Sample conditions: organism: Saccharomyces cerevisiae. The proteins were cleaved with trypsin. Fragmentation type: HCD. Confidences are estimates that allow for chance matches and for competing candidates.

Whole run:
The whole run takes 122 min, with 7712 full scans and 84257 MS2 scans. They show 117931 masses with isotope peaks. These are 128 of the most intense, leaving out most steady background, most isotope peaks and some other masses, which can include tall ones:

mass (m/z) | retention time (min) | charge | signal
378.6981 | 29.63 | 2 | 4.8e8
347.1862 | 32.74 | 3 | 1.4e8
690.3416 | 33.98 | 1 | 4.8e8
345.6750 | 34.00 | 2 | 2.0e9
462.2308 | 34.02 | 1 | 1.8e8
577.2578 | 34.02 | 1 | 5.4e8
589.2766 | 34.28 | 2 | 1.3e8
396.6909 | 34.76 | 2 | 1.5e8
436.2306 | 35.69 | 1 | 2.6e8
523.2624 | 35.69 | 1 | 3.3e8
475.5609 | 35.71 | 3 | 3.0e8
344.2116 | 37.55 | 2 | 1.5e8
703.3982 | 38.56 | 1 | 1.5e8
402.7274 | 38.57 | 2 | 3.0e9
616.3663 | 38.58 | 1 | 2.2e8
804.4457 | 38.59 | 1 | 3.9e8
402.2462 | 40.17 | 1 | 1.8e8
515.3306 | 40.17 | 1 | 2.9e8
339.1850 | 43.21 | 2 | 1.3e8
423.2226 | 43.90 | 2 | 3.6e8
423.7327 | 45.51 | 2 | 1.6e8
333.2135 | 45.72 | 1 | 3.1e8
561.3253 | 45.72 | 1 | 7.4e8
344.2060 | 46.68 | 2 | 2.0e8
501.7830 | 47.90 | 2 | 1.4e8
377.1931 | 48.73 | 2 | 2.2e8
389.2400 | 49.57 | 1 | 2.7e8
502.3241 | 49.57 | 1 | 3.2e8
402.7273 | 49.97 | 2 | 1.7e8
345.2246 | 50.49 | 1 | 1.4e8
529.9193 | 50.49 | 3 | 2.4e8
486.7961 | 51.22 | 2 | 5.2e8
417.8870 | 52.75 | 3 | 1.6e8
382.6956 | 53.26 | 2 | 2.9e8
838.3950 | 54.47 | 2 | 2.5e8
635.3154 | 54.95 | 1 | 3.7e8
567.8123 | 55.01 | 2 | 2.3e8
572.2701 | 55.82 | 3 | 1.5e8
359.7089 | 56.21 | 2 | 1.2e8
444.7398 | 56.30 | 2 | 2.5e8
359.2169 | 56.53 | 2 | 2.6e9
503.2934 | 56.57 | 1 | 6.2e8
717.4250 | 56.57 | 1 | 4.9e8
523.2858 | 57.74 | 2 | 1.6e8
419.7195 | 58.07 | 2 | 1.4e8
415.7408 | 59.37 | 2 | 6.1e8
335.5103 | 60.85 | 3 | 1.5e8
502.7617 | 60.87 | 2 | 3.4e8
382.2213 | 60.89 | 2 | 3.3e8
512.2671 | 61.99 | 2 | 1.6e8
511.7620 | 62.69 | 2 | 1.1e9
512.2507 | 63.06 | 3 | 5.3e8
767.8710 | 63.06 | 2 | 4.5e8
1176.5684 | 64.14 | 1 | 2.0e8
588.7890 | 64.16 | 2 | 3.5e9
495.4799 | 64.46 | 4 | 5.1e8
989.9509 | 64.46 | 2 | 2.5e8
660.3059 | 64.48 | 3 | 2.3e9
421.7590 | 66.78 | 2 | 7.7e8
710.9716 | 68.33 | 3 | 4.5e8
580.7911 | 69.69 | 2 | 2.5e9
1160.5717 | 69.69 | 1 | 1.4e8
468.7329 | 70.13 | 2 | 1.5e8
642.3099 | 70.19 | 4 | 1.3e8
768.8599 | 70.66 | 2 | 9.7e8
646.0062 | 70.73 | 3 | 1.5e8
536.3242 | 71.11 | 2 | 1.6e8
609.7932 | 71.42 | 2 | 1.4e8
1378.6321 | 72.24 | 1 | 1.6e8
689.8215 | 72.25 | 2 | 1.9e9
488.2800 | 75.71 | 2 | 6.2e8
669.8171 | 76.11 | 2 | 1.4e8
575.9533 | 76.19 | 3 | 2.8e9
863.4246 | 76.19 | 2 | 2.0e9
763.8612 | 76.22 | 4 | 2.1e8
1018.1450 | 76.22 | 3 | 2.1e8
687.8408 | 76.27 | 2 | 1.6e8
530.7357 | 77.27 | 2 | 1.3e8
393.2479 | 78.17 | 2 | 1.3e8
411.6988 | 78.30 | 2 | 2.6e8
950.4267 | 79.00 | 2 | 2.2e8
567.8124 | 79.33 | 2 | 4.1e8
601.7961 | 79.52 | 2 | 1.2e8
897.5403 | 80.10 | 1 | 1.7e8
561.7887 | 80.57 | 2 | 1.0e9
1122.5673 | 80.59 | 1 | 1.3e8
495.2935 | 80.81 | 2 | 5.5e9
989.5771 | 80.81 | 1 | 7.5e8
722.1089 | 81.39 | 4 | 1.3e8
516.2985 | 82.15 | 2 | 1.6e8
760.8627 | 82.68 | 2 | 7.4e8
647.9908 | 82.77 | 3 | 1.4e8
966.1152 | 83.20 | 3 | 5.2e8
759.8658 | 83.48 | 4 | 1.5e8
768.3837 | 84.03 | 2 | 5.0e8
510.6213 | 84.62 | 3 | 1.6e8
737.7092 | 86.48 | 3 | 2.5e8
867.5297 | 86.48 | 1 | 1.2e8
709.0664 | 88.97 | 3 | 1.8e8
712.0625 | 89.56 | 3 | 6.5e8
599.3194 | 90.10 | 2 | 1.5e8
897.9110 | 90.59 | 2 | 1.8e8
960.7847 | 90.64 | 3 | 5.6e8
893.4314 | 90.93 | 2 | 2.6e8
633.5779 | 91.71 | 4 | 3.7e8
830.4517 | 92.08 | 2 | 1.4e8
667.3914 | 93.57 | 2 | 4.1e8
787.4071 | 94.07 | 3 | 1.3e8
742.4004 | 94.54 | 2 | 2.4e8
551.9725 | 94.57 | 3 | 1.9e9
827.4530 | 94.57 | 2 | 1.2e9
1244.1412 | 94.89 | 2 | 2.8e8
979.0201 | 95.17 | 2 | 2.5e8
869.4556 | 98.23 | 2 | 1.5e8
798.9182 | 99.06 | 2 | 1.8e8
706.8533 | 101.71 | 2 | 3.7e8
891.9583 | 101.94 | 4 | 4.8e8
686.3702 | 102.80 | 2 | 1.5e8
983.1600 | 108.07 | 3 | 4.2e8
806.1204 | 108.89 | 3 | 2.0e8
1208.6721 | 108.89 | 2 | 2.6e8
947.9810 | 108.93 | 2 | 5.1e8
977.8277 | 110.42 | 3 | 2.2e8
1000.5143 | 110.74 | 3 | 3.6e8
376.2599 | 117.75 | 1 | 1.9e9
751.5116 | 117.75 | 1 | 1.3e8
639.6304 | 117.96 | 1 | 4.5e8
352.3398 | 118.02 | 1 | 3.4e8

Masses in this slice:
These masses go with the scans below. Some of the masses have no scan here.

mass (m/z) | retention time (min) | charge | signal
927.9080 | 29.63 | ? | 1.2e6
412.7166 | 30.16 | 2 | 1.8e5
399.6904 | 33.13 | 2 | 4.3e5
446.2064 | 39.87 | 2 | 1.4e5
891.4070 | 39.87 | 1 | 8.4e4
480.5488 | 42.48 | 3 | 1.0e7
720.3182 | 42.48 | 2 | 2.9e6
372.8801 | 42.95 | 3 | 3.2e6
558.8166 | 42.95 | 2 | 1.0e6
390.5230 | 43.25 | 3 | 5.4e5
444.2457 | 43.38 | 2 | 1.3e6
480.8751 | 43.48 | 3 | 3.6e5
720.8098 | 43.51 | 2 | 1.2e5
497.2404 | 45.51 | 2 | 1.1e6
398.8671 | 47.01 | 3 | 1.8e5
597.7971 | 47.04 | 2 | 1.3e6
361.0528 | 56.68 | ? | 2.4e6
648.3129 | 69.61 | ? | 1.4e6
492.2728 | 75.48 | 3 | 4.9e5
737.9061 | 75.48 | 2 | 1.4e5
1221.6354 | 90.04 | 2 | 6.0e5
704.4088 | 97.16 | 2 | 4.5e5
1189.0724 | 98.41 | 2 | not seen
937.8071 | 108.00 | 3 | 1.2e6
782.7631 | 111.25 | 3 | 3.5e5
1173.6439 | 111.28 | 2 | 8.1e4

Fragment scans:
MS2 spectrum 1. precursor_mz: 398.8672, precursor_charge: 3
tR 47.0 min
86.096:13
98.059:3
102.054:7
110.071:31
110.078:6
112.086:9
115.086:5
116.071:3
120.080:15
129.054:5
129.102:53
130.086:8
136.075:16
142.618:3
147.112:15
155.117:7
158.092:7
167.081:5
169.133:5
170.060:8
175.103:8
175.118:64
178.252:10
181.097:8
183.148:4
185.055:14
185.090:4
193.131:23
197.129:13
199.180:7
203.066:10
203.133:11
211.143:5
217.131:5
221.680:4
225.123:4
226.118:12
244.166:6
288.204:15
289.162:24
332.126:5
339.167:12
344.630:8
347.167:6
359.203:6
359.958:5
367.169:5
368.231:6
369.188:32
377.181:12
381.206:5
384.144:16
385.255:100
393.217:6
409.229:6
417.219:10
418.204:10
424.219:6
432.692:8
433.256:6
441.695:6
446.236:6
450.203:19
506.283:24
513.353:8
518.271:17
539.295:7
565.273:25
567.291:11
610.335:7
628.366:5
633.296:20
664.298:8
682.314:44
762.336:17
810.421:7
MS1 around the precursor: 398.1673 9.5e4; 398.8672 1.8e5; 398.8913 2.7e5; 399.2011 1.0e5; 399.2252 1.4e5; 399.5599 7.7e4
Matched peaks: 175.118 = y1 +R, 289.162 = y2 +N, 417.219 = y3 +Q, 518.271 = y4 +T, 633.296 = y5 +D, 762.336 = y6 +E, 450.203 = y7(2+) +H, 197.129 = b2 +[Delta:H(2)C(2)]-LG, 433.256 = b4 +VH, 217.131 = b4(2+), 339.167 = b6(2+) +ED, 158.092 = y1-NH3, 169.133 = a2, 86.096 = imm. L/I, 102.054 = imm. E, 110.071 = imm. H, 112.086 = imm. R-NH3
First choice: [Delta:H(2)C(2)]-LGVHEDTQNR
ID confidence: very likely
Next best: none close

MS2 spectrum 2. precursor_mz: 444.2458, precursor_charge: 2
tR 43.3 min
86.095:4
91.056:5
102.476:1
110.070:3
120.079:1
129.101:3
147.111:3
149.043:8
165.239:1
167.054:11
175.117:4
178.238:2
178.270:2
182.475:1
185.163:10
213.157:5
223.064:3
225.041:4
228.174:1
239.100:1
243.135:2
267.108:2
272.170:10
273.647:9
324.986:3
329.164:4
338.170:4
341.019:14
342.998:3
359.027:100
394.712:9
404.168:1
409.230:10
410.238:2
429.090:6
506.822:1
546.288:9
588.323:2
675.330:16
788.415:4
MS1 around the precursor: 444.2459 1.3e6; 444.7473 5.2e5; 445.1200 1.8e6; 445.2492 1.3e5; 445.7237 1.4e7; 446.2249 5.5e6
Matched peaks: 175.117 = y1 +R, 272.170 = y2 +P, 409.230 = y3 +H, 546.288 = y4 +H, 273.647 = y4(2+), 675.330 = y5 +E, 338.170 = y5(2+), 788.415 = y6 +L, 394.712 = y6(2+), 213.157 = b2 +VL, 329.164 = y5-H2O(2+), 185.163 = a2, 404.168 = int. EHH, 86.095 = imm. L/I, 110.070 = imm. H
First choice: VLEHHPR
ID confidence: near certain
Next best: none close

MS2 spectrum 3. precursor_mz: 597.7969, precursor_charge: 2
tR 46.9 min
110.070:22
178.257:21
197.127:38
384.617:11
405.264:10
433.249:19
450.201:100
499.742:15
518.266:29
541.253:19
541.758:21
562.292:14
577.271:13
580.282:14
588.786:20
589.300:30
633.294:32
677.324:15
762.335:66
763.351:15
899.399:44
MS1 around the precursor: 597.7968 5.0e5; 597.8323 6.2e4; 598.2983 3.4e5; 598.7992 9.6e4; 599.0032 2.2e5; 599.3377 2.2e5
Same neutral mass as scan 1, at another charge and at about the same time. Recurring here: scan 1's b2, b4, y4, y5, y6 and y7(2+).
Matched peaks: 518.266 = y4, 633.294 = y5 +D, 762.335 = y6 +E, 899.399 = y7 +H, 450.201 = y7(2+), 499.742 = y8(2+) +V, 197.127 = b2 +[Delta:H(2)C(2)]-LG, 433.249 = b4 +VH, 562.292 = b5 +E, 677.324 = b6 +D, 588.786 = prec-H2O(2+), 110.070 = imm. H
First choice: [Delta:H(2)C(2)]-LGVHEDTQNR
ID confidence: likely
Next best: none close

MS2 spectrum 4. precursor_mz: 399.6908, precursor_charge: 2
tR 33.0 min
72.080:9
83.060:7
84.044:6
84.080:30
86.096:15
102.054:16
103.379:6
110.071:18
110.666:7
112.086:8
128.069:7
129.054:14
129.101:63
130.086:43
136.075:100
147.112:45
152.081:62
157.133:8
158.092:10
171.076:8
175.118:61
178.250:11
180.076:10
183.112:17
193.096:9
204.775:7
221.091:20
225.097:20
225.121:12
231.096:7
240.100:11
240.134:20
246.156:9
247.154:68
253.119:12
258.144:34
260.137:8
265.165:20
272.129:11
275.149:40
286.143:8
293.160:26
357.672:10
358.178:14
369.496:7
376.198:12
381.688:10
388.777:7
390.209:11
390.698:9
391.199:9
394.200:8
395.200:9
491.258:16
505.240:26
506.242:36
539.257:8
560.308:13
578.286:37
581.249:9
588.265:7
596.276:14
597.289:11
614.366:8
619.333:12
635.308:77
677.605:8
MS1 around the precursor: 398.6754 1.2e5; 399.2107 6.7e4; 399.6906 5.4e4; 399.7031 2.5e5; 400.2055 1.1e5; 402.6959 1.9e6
Matched peaks: 175.118 = y1 +R, 390.209 = y3 +NT, 491.258 = y4 +T, 578.286 = y5 +S, 635.308 = y6 +G, 221.091 = b2 +YG, 158.092 = y1-NH3, 193.096 = a2, 112.086 = imm. R-NH3, 136.075 = imm. Y
First choice: YGSTNTR
ID confidence: near certain
Next best: none close

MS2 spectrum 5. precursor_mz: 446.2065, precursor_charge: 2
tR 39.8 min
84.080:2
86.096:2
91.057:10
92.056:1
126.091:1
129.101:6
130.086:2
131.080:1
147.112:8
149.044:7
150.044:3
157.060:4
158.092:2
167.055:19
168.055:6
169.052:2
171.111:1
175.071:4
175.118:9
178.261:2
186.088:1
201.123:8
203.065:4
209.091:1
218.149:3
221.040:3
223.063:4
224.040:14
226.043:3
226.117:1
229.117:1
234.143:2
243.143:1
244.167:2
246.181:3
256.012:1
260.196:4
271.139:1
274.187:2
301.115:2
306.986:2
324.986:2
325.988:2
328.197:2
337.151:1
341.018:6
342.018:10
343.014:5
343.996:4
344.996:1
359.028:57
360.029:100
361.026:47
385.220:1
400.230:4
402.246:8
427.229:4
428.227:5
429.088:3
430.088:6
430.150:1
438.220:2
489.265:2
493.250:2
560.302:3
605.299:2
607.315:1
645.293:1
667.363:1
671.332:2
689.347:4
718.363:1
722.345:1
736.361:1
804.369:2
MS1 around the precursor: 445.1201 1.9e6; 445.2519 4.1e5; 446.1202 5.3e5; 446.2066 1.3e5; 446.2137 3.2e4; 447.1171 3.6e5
Matched peaks: 147.112 = y1 +K, 260.196 = y2 +I, 489.265 = y4 +ND, 560.302 = y5 +A, 689.347 = y6 +E, 804.369 = y7 +D, 203.065 = b2 +SD, 129.101 = y1-H2O, 130.086 = y1-NH3, 671.332 = y6-H2O, 175.071 = a2, 84.080 = imm. K-NH3, 86.096 = imm. L/I
First choice: SDEANDIK
ID confidence: very likely
Next best: none close

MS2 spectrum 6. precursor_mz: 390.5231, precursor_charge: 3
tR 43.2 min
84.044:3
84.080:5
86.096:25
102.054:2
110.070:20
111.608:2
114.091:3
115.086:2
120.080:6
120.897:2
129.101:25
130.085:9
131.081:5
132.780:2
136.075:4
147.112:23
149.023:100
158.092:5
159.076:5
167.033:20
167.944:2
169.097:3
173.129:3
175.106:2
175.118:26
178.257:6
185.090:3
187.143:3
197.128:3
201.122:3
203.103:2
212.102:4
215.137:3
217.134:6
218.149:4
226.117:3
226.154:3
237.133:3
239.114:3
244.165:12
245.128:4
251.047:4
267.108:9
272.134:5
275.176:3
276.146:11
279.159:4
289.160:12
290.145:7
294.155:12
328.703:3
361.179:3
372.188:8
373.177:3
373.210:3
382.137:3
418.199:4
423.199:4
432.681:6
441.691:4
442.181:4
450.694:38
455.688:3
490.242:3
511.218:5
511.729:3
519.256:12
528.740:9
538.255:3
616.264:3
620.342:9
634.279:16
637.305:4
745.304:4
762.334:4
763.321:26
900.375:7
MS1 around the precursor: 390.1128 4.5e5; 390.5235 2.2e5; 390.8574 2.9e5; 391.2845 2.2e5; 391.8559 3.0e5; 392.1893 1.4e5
Matched peaks: 175.118 = y1 +R, 290.145 = y2 +N[Deamidated], 418.199 = y3 +Q, 519.256 = y4 +T, 634.279 = y5 +D, 763.321 = y6 +E, 900.375 = y7 +H, 450.694 = y7(2+), 528.740 = y9(2+) +GV, 158.092 = y1-NH3, 272.134 = y2-H2O, 616.264 = y5-H2O, 745.304 = y6-H2O, 441.691 = y7-H2O(2+), 442.181 = y7-NH3(2+), 294.155 = int. GVH, 382.137 = int. HED, 423.199 = int. GVHE, 84.044 = imm. E-H2O, 86.096 = imm. L/I, 102.054 = imm. E, 110.070 = imm. H
First choice: LGVHEDTQN[Deamidated]R
ID confidence: likely
Next best: LGVHEDTQ[Deamidated]NR (long shot)
The fragments leave the site open.

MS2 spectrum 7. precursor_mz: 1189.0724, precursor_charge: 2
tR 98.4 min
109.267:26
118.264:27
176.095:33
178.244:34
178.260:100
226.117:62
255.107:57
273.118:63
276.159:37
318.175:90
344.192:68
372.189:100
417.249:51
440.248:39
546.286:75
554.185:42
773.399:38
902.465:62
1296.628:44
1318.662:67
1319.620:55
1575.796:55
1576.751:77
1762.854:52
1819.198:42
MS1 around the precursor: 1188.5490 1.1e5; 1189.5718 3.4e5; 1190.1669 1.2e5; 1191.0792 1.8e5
Matched peaks: 318.175 = y3 +GNK, 417.249 = y4 +V, 546.286 = y5 +E, 902.465 = y8 +ENI, 1575.796 = y14, 273.118 = b3 +GTN, 372.189 = b4 +V, 255.107 = b3-H2O, 344.192 = a4
First choice: GTNVLMADGSIEC[+71.0371]IENIEVGNK
ID confidence: very likely
Next best: none close

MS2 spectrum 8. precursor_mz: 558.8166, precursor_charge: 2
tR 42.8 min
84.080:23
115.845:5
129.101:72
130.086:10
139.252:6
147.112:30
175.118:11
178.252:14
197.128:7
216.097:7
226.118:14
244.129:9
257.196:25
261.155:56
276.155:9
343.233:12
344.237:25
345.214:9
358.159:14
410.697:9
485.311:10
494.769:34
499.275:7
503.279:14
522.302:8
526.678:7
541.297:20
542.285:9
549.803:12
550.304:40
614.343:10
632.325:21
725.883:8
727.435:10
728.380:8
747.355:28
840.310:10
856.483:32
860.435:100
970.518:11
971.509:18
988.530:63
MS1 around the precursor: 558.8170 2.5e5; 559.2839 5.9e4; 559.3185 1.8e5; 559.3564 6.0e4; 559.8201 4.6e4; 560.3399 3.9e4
Matched peaks: 147.112 = y1 +K, 261.155 = y2 +N, 503.279 = y4 +LE, 632.325 = y5 +E, 747.355 = y6 +D, 860.435 = y7 +L, 988.530 = y8 +K, 494.769 = y8(2+), 257.196 = b2 +KK, 485.311 = b4 +LD, 614.343 = b5 +E, 727.435 = b6 +L, 856.483 = b7 +E, 970.518 = b8 +N, 129.101 = y1-H2O, 130.086 = y1-NH3, 244.129 = y2-NH3, 971.509 = y8-NH3, 549.803 = prec-H2O(2+), 550.304 = prec-NH3(2+), 358.159 = int. LDE, 84.080 = imm. K-NH3
First choice: KKLDELENK
ID confidence: near certain
Next best: none close

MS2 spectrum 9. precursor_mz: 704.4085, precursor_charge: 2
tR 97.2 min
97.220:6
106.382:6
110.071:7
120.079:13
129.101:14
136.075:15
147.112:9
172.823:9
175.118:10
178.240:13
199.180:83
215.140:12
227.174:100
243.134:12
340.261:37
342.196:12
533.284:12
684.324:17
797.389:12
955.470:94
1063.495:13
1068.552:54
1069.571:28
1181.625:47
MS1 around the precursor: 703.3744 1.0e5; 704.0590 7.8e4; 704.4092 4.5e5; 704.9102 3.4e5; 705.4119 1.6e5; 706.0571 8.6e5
Matched peaks: 147.112 = y1 +K, 684.324 = y6, 797.389 = y7 +L, 955.470 = y9 +GT, 1068.552 = y10 +L, 1181.625 = y11 +I, 227.174 = b2 +II, 340.261 = b3 +I, 129.101 = y1-H2O, 199.180 = a2, 215.140 = int. TL, 136.075 = imm. Y
First choice: IIILGTLSEYSAK
ID confidence: near certain
Next best: none close

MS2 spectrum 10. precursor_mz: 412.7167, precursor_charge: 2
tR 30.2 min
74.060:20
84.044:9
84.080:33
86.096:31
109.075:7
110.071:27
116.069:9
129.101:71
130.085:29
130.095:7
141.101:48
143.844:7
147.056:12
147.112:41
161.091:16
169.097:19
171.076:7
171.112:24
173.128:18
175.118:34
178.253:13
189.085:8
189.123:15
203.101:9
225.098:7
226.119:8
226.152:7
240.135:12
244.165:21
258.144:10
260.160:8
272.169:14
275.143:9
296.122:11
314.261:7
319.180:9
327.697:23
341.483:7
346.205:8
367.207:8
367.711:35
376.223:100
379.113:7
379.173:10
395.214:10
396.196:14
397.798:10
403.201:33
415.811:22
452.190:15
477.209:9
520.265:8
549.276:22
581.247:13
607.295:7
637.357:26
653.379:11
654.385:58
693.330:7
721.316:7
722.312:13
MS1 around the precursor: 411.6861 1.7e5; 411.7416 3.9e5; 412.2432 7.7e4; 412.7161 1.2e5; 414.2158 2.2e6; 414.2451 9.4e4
Matched peaks: no assignments
First choice: none found

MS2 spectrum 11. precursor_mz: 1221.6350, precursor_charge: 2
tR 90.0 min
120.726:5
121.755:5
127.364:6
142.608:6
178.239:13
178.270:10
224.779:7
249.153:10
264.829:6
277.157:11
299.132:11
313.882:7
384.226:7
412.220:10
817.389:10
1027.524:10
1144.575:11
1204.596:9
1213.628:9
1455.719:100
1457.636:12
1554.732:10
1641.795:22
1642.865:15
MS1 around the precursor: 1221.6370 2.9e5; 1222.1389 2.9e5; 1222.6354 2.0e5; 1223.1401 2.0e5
Matched peaks: 817.389 = y7, 1455.719 = y13, 1641.795 = y15 +SV, 277.157 = b2 +YL, 299.132 = int. PSN, 412.220 = int. LPSN
First choice: YLLPSNISVPTINNVHTSESTR
ID confidence: toss-up
Next best: none close

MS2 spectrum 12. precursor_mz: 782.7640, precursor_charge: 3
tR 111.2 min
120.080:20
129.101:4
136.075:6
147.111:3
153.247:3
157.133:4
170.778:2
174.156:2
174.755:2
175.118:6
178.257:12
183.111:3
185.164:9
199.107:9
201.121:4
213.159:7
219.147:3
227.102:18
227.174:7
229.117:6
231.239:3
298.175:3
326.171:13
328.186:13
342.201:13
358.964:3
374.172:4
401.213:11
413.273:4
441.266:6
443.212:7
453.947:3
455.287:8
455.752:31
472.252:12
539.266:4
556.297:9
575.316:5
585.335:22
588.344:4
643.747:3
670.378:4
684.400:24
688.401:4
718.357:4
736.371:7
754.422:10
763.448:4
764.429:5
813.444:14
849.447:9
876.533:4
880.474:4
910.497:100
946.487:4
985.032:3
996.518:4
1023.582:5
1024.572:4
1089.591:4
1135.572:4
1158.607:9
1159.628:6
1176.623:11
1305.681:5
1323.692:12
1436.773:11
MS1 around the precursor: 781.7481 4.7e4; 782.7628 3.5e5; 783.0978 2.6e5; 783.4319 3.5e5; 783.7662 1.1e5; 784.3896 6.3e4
Matched peaks: 175.118 = y1 +R, 401.213 = y3 +PE, 472.252 = y4 +A, 585.335 = y5 +I, 684.400 = y6 +V, 813.444 = y7 +E, 910.497 = y8 +P, 455.752 = y8(2+), 1023.582 = y9 +L, 213.159 = b2 +VL, 328.186 = b3 +D, 441.266 = b4 +L, 588.344 = b5 +F, 1089.591 = b9, 1176.623 = b10 +S, 1323.692 = b11 +F, 1436.773 = b12 +L, 1158.607 = b10-H2O, 1305.681 = b11-H2O, 185.164 = a2, 413.273 = a4, 199.107 = int. PE-CO, 201.121 = int. LD-CO, 227.102 = int. PE, 229.117 = int. LD, 326.171 = int. PEV, 342.201 = int. LDL, 374.172 = int. PFE, 120.080 = imm. F
First choice: VLDLFKPFESFLPEVIAPER
ID confidence: near certain
Next best: none close

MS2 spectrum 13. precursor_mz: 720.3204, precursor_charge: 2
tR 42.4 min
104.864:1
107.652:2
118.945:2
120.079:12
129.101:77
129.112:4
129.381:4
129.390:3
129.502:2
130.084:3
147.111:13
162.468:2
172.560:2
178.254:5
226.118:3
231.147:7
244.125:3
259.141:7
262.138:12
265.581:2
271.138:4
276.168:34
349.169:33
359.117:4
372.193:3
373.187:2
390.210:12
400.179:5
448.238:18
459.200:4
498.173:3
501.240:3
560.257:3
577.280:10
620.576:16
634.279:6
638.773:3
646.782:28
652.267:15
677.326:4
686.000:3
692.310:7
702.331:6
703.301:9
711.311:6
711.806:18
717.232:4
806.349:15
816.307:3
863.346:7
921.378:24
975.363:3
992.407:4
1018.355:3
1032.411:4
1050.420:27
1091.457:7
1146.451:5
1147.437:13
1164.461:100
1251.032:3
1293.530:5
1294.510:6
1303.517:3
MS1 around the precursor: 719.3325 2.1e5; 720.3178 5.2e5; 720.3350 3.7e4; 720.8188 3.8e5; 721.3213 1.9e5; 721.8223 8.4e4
Matched peaks: 147.111 = y1 +K, 262.138 = y2 +D, 349.169 = y3 +S, 448.238 = y4 +V, 577.280 = y5 +E, 692.310 = y6 +D, 806.349 = y7 +N, 921.378 = y8 +D, 1050.420 = y9 +E, 1164.461 = y10 +N, 646.782 = y11(2+) +K, 276.168 = b2 +FK, 390.210 = b3 +N, 634.279 = b5 +ED, 863.346 = b7 +ND, 992.407 = b8 +E, 1091.457 = b9 +V, 1293.530 = b11 +SD, 129.101 = y1-H2O, 130.084 = y1-NH3, 244.125 = y2-H2O, 560.257 = y5-NH3, 1032.411 = y9-H2O, 1146.451 = y10-H2O, 1147.437 = y10-NH3, 259.141 = b2-NH3, 373.187 = b3-NH3, 501.240 = b4-H2O, 975.363 = b8-NH3, 711.311 = prec-H2O(2+), 711.806 = prec-NH3(2+), 359.117 = int. NED, 120.079 = imm. F
First choice: FKNEDNDEVSDK
ID confidence: near certain
Next best: none close

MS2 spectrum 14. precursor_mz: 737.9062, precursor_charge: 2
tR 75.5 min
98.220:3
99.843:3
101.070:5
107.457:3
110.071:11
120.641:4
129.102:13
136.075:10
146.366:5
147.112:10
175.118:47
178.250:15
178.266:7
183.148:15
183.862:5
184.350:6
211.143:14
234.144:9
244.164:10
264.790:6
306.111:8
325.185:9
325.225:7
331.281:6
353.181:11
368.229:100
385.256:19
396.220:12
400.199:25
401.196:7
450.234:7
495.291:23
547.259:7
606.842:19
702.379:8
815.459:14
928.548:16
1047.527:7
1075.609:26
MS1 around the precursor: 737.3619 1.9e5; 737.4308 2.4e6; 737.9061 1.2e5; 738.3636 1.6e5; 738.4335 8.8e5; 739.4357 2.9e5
Matched peaks: 147.112 = y1 +K, 244.164 = y2 +P, 815.459 = y8, 928.548 = y9 +I, 1075.609 = y10 +F, 606.842 = y11(2+) +H, 400.199 = b3 +VYH, 547.259 = b4 +F, 129.102 = y1-H2O, 101.070 = imm. Q, 110.071 = imm. H, 136.075 = imm. Y
First choice: VYHFIATQTLGPK
ID confidence: near certain
Next best: none close

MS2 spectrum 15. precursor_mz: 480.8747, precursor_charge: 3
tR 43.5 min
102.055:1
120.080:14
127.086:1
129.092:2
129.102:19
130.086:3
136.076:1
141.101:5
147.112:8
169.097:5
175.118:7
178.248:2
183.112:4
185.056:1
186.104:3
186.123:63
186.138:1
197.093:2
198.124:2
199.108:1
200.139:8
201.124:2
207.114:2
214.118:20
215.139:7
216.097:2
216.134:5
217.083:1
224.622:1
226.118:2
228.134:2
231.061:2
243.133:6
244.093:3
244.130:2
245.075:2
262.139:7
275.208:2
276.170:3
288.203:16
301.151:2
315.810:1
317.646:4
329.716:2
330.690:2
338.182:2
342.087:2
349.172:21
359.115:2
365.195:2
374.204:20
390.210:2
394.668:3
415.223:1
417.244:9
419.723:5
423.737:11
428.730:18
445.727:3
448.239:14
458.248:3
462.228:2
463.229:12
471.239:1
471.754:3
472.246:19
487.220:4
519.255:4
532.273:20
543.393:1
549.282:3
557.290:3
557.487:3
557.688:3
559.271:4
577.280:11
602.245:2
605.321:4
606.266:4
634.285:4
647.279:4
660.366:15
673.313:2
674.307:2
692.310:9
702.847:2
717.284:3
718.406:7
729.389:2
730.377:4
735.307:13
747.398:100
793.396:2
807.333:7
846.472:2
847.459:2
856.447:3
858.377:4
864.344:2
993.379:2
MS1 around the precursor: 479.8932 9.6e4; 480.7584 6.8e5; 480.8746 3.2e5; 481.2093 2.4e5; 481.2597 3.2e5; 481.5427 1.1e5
Against scan 13, this peptide measures about 0.98 Da heavier. Recurring here: scan 13's b3, b5, y1, y2, y3, y4, y5 and y6. Shifted by that mass, divided by the ion's charge: scan 13's b8 to 993.379, y7 to 807.333, y11(2+) to 647.279.
Matched peaks: 147.112 = y1 +K, 262.139 = y2 +D, 349.172 = y3 +S, 448.239 = y4 +V, 224.622 = y4(2+), 577.280 = y5 +E, 692.310 = y6 +D, 807.333 = y7 +N[Deamidated], 647.279 = y11(2+), 276.170 = b2 +FK, 390.210 = b3 +N, 519.255 = b4 +E, 634.285 = b5 +D, 317.646 = b5(2+), 864.344 = b7 +N[Deamidated]D, 993.379 = b8 +E, 129.102 = y1-H2O, 130.086 = y1-NH3, 244.130 = y2-H2O, 559.271 = y5-H2O, 674.307 = y6-H2O, 102.055 = imm. E, 120.080 = imm. F
First choice: FKNEDN[Deamidated]DEVSDK
ID confidence: near certain
Next best: none close

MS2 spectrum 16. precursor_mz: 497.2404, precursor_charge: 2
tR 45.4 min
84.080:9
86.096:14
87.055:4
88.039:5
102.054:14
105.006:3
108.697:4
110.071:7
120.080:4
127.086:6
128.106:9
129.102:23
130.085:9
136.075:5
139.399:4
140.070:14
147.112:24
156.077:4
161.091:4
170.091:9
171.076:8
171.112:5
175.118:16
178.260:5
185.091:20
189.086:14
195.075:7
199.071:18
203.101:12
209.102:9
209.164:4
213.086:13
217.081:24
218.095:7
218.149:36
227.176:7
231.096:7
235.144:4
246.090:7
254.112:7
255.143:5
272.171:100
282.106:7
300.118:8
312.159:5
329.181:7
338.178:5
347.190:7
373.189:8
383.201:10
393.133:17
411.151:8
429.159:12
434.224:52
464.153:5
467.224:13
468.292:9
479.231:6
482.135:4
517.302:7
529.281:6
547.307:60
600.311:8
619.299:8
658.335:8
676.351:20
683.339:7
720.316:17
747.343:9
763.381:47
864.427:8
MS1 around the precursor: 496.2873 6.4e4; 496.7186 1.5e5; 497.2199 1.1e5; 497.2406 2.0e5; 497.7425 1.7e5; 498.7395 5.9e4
Matched peaks: 147.112 = y1 +K, 218.149 = y2 +A, 347.190 = y3 +E, 434.224 = y4 +S, 547.307 = y5 +L, 676.351 = y6 +E, 763.381 = y7 +S, 864.427 = y8 +T, 231.096 = b2 +ET, 129.102 = y1-H2O, 130.085 = y1-NH3, 329.181 = y3-H2O, 209.102 = y4-NH3(2+), 658.335 = y6-H2O, 373.189 = y7-H2O(2+), 213.086 = b2-H2O, 300.118 = b3-H2O, 429.159 = b4-H2O, 102.054 = a1, 203.101 = a2, 161.091 = int. TS-CO, 171.076 = int. TS-H2O, 189.086 = int. TS, 199.071 = int. SE-H2O, 217.081 = int. SE, 84.080 = imm. K-NH3, 86.096 = imm. L/I
First choice: ETSELSEAK
ID confidence: near certain
Next best: none close

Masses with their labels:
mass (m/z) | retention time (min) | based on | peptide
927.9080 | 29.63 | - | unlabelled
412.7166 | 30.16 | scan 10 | unlabelled
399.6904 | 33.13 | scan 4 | YGSTNTR
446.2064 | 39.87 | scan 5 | SDEANDIK
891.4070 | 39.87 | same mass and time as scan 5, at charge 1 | SDEANDIK
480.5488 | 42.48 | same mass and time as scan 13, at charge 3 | FKNEDNDEVSDK
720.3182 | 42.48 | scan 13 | FKNEDNDEVSDK
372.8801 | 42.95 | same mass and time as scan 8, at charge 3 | KKLDELENK
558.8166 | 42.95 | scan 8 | KKLDELENK
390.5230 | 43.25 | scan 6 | LGVHEDTQN[Deamidated]R (site uncertain)
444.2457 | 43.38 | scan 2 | VLEHHPR
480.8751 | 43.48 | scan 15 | FKNEDN[Deamidated]DEVSDK
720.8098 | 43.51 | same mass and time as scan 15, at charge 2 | FKNEDN[Deamidated]DEVSDK
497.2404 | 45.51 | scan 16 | ETSELSEAK
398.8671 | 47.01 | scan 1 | [Delta:H(2)C(2)]-LGVHEDTQNR
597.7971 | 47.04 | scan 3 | [Delta:H(2)C(2)]-LGVHEDTQNR (uncertain)
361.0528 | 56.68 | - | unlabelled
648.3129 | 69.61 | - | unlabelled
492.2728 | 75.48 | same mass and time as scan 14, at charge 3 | VYHFIATQTLGPK
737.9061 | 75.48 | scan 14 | VYHFIATQTLGPK
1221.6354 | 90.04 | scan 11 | YLLPSNISVPTINNVHTSESTR (uncertain)
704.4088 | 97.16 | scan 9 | IIILGTLSEYSAK
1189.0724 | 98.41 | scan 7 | GTNVLMADGSIEC[+71.0371]IENIEVGNK
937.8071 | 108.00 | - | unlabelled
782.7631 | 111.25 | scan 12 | VLDLFKPFESFLPEVIAPER
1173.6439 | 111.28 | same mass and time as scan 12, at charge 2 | VLDLFKPFESFLPEVIAPER